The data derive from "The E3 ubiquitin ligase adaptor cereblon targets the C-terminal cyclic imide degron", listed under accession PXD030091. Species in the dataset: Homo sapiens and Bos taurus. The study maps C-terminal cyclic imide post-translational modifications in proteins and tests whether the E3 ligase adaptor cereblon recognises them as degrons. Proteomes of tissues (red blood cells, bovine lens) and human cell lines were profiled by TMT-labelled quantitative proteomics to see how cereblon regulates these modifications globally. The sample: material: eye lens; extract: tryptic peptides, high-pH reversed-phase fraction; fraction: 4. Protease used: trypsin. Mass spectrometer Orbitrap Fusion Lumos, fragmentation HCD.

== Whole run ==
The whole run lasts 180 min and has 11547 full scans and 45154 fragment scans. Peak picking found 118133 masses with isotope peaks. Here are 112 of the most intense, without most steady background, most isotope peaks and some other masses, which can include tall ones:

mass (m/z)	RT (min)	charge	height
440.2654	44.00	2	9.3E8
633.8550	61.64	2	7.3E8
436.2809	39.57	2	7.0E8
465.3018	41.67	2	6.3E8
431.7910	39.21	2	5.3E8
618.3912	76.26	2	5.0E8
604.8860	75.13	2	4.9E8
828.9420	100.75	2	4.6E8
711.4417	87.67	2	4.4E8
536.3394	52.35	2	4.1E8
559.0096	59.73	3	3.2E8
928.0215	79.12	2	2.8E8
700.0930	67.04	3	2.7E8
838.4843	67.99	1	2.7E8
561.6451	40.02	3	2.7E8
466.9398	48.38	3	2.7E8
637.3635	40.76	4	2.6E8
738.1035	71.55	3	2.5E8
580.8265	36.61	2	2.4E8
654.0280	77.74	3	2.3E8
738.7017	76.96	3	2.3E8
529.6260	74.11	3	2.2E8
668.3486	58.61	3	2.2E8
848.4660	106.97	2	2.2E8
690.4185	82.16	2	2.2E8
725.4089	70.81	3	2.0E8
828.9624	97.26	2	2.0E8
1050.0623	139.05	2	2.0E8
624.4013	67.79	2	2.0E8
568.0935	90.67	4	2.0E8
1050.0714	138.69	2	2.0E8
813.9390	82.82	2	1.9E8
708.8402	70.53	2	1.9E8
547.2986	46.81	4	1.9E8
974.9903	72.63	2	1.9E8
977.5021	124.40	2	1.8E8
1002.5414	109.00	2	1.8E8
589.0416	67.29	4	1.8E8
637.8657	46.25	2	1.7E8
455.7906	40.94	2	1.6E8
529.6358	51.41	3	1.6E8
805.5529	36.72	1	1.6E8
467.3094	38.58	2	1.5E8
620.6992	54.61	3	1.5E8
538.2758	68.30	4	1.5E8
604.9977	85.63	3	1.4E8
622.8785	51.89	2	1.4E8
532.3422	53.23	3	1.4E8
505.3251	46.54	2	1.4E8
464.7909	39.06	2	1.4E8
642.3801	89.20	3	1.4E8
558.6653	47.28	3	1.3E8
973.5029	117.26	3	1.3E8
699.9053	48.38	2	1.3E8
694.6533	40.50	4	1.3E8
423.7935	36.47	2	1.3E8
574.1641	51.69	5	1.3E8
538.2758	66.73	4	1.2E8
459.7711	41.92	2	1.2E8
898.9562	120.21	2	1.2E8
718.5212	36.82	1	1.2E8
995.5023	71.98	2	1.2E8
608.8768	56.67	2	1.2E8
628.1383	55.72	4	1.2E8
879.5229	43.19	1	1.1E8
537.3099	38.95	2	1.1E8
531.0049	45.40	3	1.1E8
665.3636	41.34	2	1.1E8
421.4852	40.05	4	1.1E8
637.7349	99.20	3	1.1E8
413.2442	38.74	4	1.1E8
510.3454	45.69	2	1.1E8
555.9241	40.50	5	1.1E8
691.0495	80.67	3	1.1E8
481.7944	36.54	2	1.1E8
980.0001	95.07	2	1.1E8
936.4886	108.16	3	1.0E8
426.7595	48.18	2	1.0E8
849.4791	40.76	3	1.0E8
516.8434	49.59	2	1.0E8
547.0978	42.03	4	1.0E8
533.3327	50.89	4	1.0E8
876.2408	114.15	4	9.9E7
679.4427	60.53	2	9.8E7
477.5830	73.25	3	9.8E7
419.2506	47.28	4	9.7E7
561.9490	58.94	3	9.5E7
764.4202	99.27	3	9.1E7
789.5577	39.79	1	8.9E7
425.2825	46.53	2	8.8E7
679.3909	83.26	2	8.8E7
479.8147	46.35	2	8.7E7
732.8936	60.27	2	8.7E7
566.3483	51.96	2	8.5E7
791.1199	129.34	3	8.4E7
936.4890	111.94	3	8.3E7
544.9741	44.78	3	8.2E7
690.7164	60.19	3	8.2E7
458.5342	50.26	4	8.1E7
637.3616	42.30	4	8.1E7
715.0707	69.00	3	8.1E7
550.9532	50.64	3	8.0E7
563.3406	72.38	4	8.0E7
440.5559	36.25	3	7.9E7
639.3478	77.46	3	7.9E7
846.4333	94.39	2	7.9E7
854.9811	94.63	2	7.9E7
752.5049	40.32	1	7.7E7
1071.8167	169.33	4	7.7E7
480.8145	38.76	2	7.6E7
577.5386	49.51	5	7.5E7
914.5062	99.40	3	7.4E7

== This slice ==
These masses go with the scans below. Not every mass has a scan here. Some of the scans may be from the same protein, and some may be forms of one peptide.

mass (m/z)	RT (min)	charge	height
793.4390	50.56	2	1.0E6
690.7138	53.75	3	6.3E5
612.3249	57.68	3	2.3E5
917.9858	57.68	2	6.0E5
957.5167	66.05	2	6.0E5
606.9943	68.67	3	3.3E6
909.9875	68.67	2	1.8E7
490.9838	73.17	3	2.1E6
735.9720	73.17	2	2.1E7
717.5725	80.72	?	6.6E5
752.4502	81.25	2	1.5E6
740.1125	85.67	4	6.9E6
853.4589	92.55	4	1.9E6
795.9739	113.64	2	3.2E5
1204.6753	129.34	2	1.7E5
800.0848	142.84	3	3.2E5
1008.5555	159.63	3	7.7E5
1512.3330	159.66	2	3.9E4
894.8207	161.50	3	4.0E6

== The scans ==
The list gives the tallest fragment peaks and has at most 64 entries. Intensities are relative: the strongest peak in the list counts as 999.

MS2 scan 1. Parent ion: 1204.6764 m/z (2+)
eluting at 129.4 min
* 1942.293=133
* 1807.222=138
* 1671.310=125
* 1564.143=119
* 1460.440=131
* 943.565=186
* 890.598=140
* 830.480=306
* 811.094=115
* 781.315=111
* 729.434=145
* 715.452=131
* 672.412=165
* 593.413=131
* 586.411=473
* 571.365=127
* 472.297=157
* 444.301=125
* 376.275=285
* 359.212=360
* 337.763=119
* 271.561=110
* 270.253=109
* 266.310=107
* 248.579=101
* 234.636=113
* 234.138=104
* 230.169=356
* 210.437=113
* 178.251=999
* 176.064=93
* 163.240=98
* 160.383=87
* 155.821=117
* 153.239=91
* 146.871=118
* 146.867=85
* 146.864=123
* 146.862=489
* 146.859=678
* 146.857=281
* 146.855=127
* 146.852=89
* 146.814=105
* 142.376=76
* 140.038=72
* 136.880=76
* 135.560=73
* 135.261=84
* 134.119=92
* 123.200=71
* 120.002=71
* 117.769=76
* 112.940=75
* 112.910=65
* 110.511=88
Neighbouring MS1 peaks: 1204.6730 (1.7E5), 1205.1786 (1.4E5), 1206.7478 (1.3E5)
Peak identities: {"y1": 376.275, "y3": 586.411, "y4": 715.452, "b1": 359.212, "b2": 472.297, "b3": 571.365, "b4": 672.412, "b5": 729.434, "b6": 830.480, "b7": 943.565, "a2": 444.301, "cleaved tag": 230.169}
Best candidate: (tmt)-ELVTGTLWNLSSYEPLK(tmt)
Est. probability: 99%
Protein: Splicing regulator ARVCF (ARVCF, O00192, Homo sapiens)

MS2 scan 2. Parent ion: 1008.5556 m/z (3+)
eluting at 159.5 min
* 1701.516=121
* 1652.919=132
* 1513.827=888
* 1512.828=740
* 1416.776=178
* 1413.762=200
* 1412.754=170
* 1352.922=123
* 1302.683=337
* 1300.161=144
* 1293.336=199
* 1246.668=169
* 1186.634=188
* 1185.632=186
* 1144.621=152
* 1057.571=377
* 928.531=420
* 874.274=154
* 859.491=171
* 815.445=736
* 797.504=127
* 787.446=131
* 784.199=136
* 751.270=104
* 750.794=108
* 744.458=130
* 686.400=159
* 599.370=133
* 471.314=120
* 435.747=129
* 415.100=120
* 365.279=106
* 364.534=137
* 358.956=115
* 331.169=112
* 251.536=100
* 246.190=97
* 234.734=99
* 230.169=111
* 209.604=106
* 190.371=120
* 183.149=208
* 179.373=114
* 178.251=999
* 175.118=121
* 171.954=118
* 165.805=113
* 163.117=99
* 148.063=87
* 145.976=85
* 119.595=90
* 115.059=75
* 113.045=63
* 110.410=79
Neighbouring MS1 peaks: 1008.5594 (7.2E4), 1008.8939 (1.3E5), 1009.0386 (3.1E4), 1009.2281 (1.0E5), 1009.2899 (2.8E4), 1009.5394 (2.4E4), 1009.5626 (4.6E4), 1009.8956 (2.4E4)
Peak identities: {"y1": 175.118, "y6": 744.458, "y7": 859.491, "y10": 1144.621, "y12": 1302.683, "y14": 1512.828, "b2": 471.314, "b4": 599.370, "b5": 686.400, "b6": 815.445, "b7": 928.531, "b8": 1057.571, "b9": 1185.632, "b11": 1412.754, "a6": 787.446, "cleaved tag": 230.169, "b9 M+1": 1186.634, "b11 M+1": 1413.762, "y14 M+1": 1513.827}
Best candidate: (tmt)-QLAGSELEQLNVPIGTGLDDILETIR
Est. probability: 98%
Protein: Phakinin (BFSP2, Q28177)

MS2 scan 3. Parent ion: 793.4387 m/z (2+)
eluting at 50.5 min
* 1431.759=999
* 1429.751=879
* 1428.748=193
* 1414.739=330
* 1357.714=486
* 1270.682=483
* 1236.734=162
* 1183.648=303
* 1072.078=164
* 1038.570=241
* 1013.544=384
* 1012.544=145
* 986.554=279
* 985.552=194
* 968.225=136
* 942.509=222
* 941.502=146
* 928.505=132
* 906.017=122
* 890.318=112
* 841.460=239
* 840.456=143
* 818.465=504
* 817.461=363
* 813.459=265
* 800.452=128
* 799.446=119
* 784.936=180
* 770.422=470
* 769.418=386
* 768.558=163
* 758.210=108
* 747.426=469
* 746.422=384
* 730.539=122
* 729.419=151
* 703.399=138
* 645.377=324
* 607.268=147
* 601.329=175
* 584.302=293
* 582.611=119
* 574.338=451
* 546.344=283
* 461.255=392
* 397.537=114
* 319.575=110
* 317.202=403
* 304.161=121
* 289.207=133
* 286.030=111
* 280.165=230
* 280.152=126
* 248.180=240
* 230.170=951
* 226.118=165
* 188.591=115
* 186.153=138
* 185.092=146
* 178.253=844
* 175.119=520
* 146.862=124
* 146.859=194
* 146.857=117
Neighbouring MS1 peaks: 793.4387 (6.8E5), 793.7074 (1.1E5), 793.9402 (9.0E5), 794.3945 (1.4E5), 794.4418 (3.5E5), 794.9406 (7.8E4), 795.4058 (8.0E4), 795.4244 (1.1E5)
Peak identities: {"y1": 175.119, "y2": 304.161, "y5": 601.329, "y7": 769.418, "y8": 840.456, "y9": 941.502, "y10": 1012.544, "b1": 317.202, "b3": 461.255, "b4": 574.338, "b5": 645.377, "b6": 746.422, "b7": 817.461, "b9": 985.552, "y5-NH3": 584.302, "b7-H2O": 799.446, "a1": 289.207, "a4": 546.344, "cleaved tag": 230.170}
Best candidate: (tmt)-SSGLATAPAPSLER
Est. probability: 99%
Protein: Phakinin (BFSP2, Q28177)

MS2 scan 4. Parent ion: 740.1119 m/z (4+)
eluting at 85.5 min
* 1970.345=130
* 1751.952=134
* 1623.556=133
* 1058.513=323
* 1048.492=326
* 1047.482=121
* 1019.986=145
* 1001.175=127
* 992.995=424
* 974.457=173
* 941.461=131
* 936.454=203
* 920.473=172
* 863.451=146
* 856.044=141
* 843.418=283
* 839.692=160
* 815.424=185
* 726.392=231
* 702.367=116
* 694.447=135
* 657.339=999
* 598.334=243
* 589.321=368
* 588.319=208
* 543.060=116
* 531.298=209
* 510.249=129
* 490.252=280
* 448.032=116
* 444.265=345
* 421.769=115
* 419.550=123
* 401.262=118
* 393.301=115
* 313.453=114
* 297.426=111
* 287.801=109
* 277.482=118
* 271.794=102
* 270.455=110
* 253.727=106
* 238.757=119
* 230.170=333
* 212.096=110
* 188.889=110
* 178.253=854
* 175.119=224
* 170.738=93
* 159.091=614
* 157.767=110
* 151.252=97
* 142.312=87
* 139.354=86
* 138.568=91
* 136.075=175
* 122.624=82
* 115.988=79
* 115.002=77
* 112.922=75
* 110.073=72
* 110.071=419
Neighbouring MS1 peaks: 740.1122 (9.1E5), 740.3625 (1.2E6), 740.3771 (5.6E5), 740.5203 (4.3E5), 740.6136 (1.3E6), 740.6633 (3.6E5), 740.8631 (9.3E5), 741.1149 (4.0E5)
Peak identities: no ion series assigned
Best candidate: no reliable match

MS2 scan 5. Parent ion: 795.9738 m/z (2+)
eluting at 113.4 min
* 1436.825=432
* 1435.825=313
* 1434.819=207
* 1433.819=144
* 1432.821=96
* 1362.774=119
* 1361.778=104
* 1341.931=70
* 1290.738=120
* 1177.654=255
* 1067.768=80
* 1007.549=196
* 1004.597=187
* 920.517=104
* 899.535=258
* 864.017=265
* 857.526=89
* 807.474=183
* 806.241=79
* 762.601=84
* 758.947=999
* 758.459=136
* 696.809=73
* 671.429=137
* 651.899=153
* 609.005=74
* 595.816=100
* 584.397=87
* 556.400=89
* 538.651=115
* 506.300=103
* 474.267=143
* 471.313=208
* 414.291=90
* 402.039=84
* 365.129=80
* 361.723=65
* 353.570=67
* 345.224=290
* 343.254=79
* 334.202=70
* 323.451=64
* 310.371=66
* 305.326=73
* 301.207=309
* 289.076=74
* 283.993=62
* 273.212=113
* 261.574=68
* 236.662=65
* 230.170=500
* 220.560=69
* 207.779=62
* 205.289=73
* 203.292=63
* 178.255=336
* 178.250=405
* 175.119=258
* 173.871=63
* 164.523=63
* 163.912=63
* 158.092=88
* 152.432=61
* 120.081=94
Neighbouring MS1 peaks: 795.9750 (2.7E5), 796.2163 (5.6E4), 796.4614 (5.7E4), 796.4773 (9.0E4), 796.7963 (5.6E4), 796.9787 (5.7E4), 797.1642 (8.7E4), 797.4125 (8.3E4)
Peak identities: {"y1": 175.119, "y3": 345.224, "y4": 474.267, "y8": 920.517, "y9": 1007.549, "y11": 1177.654, "y12": 1290.738, "b1": 301.207, "b2": 414.291, "b3": 471.313, "b4": 584.397, "b5": 671.429, "b6": 758.459, "b7": 857.526, "b8": 1004.597, "y1-NH3": 158.092, "a1": 273.212, "a4": 556.400, "imm F": 120.081, "cleaved tag": 230.170}
Best candidate: (tmt)-ALGISSVFLQ(deam)GLR
Est. probability: 99%
Protein: Phakinin (BFSP2, Q28177)

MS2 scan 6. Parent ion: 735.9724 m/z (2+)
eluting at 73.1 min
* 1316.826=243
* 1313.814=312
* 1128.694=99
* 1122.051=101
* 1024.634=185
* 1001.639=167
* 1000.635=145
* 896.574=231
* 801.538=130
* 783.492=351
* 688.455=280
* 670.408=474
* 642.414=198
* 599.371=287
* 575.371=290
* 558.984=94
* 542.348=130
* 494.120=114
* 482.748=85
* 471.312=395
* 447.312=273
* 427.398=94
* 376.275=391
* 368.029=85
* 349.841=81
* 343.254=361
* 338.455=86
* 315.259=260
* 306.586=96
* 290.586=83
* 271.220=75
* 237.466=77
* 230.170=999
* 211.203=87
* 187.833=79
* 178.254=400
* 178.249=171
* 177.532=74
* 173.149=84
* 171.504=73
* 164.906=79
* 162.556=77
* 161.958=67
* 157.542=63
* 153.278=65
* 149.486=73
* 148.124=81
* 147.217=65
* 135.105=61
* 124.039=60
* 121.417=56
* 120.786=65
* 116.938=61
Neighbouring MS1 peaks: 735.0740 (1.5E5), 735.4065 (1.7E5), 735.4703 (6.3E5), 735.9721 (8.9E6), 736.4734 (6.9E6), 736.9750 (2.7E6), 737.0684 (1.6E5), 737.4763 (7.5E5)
Peak identities: {"y1": 376.275, "y2": 447.312, "y3": 575.371, "y4": 688.455, "y5": 801.538, "y8": 1000.635, "y9": 1128.694, "b1": 343.254, "b2": 471.312, "b3": 542.348, "b4": 599.371, "b5": 670.408, "b6": 783.492, "b7": 896.574, "b8": 1024.634, "a1": 315.259, "a5": 642.414, "cleaved tag": 230.170, "y8 M+1": 1001.639}
Best candidate: (tmt)-LQAGALLQAK(tmt)
Est. probability: 99%
Protein: Phakinin (BFSP2, Q28177)

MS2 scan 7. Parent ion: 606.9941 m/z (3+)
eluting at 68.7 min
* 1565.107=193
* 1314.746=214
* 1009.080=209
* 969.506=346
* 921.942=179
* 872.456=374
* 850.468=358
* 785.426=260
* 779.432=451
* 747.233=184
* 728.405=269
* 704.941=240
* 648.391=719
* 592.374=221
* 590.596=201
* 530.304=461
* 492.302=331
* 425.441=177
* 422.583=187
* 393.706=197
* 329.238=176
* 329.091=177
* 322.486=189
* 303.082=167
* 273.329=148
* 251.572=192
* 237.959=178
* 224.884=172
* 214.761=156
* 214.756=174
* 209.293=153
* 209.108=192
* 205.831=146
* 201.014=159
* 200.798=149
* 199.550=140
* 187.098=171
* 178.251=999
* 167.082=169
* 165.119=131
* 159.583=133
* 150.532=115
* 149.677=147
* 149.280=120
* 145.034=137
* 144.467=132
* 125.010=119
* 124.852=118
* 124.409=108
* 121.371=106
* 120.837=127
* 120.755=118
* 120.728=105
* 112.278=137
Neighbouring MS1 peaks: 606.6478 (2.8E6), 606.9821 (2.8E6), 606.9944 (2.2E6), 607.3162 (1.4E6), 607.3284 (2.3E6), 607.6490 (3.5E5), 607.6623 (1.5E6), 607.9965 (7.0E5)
Peak identities: {"y6": 530.304, "y8": 728.405, "y9": 785.426, "y10": 872.456, "y11": 969.506, "b1": 329.238, "b2": 492.302, "b4": 648.391, "b5": 779.432, "b6": 850.468}
Best candidate: (tmt)-VYVGMAPSGPTGGLGAR
Est. probability: 99%
Protein: Phakinin (BFSP2, Q28177)

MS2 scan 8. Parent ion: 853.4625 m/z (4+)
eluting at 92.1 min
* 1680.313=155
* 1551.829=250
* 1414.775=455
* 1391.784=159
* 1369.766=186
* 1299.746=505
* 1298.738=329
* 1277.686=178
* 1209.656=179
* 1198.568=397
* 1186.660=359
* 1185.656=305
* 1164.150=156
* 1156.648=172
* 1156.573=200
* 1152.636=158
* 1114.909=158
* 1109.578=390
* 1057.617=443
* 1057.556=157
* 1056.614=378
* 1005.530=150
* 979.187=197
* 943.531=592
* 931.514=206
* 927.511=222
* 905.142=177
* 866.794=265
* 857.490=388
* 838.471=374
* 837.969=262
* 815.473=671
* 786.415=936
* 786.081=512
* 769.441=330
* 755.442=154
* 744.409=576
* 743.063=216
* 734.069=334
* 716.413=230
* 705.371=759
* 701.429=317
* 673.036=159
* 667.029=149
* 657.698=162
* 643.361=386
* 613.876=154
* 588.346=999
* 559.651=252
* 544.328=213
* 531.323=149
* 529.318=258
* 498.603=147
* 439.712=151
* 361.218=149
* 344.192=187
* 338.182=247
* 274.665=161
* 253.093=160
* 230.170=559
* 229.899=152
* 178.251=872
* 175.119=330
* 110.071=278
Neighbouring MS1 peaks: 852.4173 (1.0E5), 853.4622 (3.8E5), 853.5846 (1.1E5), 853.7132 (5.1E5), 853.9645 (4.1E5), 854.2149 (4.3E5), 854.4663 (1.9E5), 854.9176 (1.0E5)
Peak identities: {"y1": 175.119, "y3": 361.218, "y5": 531.323, "y6": 588.346, "y7": 701.429, "y8": 815.473, "y9": 943.531, "y10": 1056.614, "y11": 1185.656, "y12": 1298.738, "y20++": 1277.686, "b3": 529.318, "b4": 643.361, "b5": 744.409, "b6": 857.490, "b8": 1109.578, "b10++": 769.441, "b11++": 837.969, "y3-NH3": 344.192, "a5": 716.413, "int DAK(tmt)": 544.328, "imm H": 110.071, "cleaved tag": 230.170, "b11++ M+1": 838.471, "y10 M+1": 1057.617, "y11 M+1": 1186.660, "y12 M+1": 1299.746}
Best candidate: (tmt)-GLENTLHDAK(tmt)HWHDIELQNLGAVVSR
Est. probability: 99%
Protein: Phakinin (BFSP2, Q28177)

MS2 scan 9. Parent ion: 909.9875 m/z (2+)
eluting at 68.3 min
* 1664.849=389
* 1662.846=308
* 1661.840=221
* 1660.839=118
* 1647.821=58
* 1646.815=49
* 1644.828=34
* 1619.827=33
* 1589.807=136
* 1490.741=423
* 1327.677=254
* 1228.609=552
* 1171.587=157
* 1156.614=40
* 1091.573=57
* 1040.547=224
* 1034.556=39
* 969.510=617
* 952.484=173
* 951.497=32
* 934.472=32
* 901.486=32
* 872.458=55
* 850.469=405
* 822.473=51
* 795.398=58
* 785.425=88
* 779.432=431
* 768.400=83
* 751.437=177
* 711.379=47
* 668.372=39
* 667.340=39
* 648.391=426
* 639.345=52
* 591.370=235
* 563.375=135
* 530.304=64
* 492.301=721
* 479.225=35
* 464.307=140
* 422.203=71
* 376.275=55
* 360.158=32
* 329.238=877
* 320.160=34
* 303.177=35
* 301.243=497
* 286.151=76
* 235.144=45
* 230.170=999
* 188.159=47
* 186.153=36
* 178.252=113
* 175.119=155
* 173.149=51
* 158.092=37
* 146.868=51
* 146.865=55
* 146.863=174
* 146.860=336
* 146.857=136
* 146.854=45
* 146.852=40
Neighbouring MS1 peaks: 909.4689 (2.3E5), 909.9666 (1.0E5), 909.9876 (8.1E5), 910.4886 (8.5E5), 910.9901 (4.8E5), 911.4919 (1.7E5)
Same neutral mass as scan 7, in a different charge state and at about the same time. Shared peaks include scan 7's b2, b4, b5, b6, y6, y9, y10 and y11.
Peak identities: {"y1": 175.119, "y3": 303.177, "y6": 530.304, "y9": 785.425, "y10": 872.458, "y11": 969.510, "y12": 1040.547, "y13": 1171.587, "y14": 1228.609, "y15": 1327.677, "y16": 1490.741, "b1": 329.238, "b2": 492.301, "b3": 591.370, "b4": 648.391, "b5": 779.432, "b6": 850.469, "b8": 1034.556, "b9": 1091.573, "y1-NH3": 158.092, "y3-NH3": 286.151, "y8-NH3": 711.379, "y9-NH3": 768.400, "y11-H2O": 951.497, "y11-NH3": 952.484, "a1": 301.243, "a2": 464.307, "a3": 563.375, "a5": 751.437, "a6": 822.473, "int YVG": 320.160, "cleaved tag": 230.170}
Best candidate: (tmt)-VYVGMAPSGPTGGLGAR
Est. probability: 99%
Protein: Phakinin (BFSP2, Q28177)

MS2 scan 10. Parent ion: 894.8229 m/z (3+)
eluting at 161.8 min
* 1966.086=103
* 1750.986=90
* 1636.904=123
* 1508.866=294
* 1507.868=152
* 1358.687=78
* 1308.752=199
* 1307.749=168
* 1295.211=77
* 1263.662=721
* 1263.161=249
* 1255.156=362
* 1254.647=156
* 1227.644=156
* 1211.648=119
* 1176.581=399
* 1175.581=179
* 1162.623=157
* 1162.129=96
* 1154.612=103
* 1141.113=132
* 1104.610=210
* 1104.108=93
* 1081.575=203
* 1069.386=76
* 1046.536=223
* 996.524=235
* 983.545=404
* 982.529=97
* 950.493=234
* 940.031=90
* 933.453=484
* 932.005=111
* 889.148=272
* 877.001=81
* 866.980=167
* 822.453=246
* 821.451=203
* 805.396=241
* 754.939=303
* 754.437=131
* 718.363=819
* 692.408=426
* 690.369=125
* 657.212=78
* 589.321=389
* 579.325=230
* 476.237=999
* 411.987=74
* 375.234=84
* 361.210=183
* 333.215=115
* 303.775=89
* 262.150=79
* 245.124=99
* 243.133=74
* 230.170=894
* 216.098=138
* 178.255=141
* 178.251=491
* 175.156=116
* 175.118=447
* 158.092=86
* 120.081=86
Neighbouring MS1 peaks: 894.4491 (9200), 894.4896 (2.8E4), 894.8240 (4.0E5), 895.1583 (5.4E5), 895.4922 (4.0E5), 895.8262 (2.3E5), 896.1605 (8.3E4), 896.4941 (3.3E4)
Peak identities: {"y1": 175.118, "y2": 262.150, "y3": 375.234, "y5": 579.325, "y6": 692.408, "y7": 821.451, "y8": 950.493, "y9": 1307.749, "y11": 1507.868, "y11++": 754.437, "y12": 1636.904, "y17++": 1104.108, "b1": 361.210, "b2": 476.237, "b3": 589.321, "b4": 718.363, "b5": 805.396, "b6": 933.453, "b7": 1046.536, "b8": 1175.581, "b11++": 866.980, "b16++": 1154.612, "y1-NH3": 158.092, "y2-NH3": 245.124, "a1": 333.215, "a4": 690.369, "parent-NH3+++": 889.148, "int SQ": 216.098, "int LE": 243.133, "imm F": 120.081, "cleaved tag": 230.170, "y17++ M+1": 1104.610, "y9 M+1": 1308.752}
Best candidate: (tmt)-MDLESQIESLK(tmt)EELGFLSR
Est. probability: 90%
Protein: Phakinin (BFSP2, Q28177)

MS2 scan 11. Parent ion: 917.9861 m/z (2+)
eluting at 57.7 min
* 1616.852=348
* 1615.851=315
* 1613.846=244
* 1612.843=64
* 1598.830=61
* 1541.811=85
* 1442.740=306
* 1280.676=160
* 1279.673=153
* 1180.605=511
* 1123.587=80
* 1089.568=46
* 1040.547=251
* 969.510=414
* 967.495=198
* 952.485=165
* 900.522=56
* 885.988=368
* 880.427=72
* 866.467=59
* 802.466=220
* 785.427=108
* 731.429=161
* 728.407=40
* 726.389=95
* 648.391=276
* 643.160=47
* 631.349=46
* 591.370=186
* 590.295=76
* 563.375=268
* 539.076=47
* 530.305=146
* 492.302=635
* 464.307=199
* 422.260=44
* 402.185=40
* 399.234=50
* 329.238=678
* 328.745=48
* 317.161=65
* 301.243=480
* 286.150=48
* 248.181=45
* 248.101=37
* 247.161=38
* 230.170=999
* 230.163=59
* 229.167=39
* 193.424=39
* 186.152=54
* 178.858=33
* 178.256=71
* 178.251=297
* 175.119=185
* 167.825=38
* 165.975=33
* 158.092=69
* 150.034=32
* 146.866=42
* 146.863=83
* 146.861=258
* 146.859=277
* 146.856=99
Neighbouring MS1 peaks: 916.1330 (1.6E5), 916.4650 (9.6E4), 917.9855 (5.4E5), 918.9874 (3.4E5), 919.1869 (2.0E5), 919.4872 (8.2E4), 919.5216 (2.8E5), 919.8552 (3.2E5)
Compared with scan 7, the neutral mass is about 16.00 Da heavier. Recurring here: that scan's b1, b2, b4, y6, y8, y9 and y11. Moved by the same mass: that scan's b6 to 866.467.
Peak identities: {"y1": 175.119, "y6": 530.305, "y7": 631.349, "y8": 728.407, "y9": 785.427, "y11": 969.510, "y12": 1040.547, "b1": 329.238, "b2": 492.302, "b3": 591.370, "b4": 648.391, "b6": 866.467, "y1-NH3": 158.092, "y3-NH3": 286.150, "y4-NH3": 399.234, "y11-NH3": 952.485, "y13-CH4SO": 1123.587, "y14-CH4SO": 1180.605, "y15-CH4SO": 1279.673, "y16-CH4SO": 1442.740, "b5-CH4SO": 731.429, "b6-CH4SO": 802.466, "b9-H2O": 1089.568, "a1": 301.243, "a2": 464.307, "a3": 563.375, "parent-CH4SO++": 885.988, "cleaved tag": 230.170, "y15-CH4SO M+1": 1280.676}
Best candidate: (tmt)-VYVGM(ox)APSGPTGGLGAR
Est. probability: 99%
Protein: Phakinin (BFSP2, Q28177)

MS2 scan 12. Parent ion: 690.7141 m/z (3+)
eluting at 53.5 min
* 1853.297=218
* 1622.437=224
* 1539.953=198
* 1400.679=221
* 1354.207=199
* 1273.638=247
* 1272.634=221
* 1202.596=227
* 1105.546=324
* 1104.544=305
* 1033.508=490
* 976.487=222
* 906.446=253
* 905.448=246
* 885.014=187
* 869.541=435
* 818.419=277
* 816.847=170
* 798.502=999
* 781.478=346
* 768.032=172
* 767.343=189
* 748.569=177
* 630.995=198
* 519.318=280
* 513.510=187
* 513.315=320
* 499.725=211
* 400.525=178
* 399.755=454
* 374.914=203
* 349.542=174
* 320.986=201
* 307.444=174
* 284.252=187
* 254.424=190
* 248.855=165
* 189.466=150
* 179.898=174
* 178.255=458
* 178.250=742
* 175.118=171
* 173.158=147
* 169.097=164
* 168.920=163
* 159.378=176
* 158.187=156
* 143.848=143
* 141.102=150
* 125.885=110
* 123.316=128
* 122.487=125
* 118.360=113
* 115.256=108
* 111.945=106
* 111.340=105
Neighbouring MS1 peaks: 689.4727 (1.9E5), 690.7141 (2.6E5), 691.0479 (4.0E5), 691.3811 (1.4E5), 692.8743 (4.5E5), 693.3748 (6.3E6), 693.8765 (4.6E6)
Peak identities: {"y1": 175.118, "y4": 513.315, "y7": 818.419, "y8": 905.448, "y9": 976.487, "y10": 1033.508, "y11": 1104.544, "y13": 1272.634, "b5": 798.502, "b5++": 399.755, "b6": 869.541, "b8++": 519.318, "b5-NH3": 781.478, "y8 M+1": 906.446, "y11 M+1": 1105.546, "y13 M+1": 1273.638}
Best candidate: (tmt)-RVVVDAPAGASSSMPLQR
Est. probability: 99%
Protein: Phakinin (BFSP2, Q28177)

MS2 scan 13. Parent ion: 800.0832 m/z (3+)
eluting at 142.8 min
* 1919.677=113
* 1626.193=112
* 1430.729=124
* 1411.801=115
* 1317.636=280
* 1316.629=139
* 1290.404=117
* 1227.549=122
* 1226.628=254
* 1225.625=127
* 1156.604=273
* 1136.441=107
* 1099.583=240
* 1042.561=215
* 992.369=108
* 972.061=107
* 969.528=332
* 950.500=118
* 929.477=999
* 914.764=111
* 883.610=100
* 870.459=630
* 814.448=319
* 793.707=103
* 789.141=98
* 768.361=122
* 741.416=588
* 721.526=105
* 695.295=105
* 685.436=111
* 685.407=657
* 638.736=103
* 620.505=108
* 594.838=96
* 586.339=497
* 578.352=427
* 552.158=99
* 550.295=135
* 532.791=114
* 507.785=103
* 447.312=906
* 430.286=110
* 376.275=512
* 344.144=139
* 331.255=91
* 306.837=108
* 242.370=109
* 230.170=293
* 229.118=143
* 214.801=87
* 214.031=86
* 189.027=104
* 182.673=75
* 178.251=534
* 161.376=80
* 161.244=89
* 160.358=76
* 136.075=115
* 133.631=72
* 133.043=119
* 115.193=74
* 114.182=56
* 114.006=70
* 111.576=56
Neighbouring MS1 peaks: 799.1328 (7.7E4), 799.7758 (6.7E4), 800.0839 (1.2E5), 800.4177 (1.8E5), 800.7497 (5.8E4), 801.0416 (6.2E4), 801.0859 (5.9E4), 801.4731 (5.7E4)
Peak identities: {"y1": 376.275, "y2": 447.312, "y3": 578.352, "y4": 741.416, "y5": 870.459, "y6": 969.528, "b4": 586.339, "b5": 685.407, "b6": 814.448, "b7": 929.477, "b8": 1042.561, "b9": 1099.583, "b10": 1156.604, "b11": 1316.629, "y8-NH3": 1225.625, "a2": 430.286, "int VE": 229.118, "int VED": 344.144, "imm C(cam)": 133.043, "imm Y": 136.075, "cleaved tag": 230.170}
Best candidate: (tmt)-DLGAVEDLGGC(cam)LVEYMAK(tmt)
Est. probability: 99%
Protein: Phakinin (BFSP2, Q28177)

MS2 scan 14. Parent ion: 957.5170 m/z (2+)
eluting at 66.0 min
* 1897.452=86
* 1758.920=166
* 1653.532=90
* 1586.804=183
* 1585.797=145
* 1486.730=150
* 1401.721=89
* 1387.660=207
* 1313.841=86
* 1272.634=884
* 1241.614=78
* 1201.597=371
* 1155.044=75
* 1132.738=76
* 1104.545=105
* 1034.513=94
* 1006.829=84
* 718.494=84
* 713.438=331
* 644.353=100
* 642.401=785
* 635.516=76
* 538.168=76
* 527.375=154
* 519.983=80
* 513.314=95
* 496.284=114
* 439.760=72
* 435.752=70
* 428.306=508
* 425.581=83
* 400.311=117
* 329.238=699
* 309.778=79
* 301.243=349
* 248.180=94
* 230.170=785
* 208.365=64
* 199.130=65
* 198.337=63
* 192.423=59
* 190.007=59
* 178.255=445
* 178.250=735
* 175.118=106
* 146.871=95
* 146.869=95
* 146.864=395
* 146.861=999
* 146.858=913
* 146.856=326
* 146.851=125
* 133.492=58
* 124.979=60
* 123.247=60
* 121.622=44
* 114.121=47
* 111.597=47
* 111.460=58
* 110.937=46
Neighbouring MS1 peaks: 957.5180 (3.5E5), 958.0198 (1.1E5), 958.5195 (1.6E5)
Against scan 12, the neutral mass is about 156.10 Da lighter. Shared peaks include that scan's y1, y4, y11 and y13. Moved by the same mass: that scan's b5 to 642.401 (b4 here), b6 to 713.438 (b5 here).
Peak identities: {"y1": 175.118, "y4": 513.314, "y5": 644.353, "y11": 1104.545, "y12": 1201.597, "y13": 1272.634, "y14": 1387.660, "y15": 1486.730, "y16": 1585.797, "b1": 329.238, "b2": 428.306, "b3": 527.375, "b4": 642.401, "b5": 713.438, "b13": 1401.721, "y4-NH3": 496.284, "a1": 301.243, "a2": 400.311, "cleaved tag": 230.170, "y16 M+1": 1586.804}
Best candidate: (tmt)-VVVDAPAGASSSMPLQR
Est. probability: 99%
Protein: Phakinin (BFSP2, Q28177)

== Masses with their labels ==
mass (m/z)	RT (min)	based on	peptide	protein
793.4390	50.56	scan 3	(tmt)-SSGLATAPAPSLER	BFSP2
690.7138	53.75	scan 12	(tmt)-RVVVDAPAGASSSMPLQR	BFSP2
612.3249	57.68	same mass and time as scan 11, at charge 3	(tmt)-VYVGM(ox)APSGPTGGLGAR	BFSP2
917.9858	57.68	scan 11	(tmt)-VYVGM(ox)APSGPTGGLGAR	BFSP2
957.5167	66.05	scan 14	(tmt)-VVVDAPAGASSSMPLQR	BFSP2
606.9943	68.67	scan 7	(tmt)-VYVGMAPSGPTGGLGAR	BFSP2
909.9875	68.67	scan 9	(tmt)-VYVGMAPSGPTGGLGAR	BFSP2
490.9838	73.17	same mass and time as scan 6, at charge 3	(tmt)-LQAGALLQAK(tmt)	BFSP2
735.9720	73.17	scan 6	(tmt)-LQAGALLQAK(tmt)	BFSP2
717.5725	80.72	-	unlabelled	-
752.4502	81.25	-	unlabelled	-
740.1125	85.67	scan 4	unlabelled	-
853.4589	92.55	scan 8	(tmt)-GLENTLHDAK(tmt)HWHDIELQNLGAVVSR	BFSP2
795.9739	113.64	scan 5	(tmt)-ALGISSVFLQ(deam)GLR	BFSP2
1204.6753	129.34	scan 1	(tmt)-ELVTGTLWNLSSYEPLK(tmt)	ARVCF
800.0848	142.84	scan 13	(tmt)-DLGAVEDLGGC(cam)LVEYMAK(tmt)	BFSP2
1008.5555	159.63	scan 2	(tmt)-QLAGSELEQLNVPIGTGLDDILETIR	BFSP2
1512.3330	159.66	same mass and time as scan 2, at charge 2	(tmt)-QLAGSELEQLNVPIGTGLDDILETIR	BFSP2
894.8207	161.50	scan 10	(tmt)-MDLESQIESLK(tmt)EELGFLSR	BFSP2

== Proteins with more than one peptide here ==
- Scans 2, 3, 5, 6, 7, 8, 9, 10, 11, 12, 13 and 14: 10 peptides of Phakinin (BFSP2, Q28177). These scans cover residues 5-22, 56-72, 77-121, 221-239, 251-276, 288-297 and 344-369 of its 415 residues.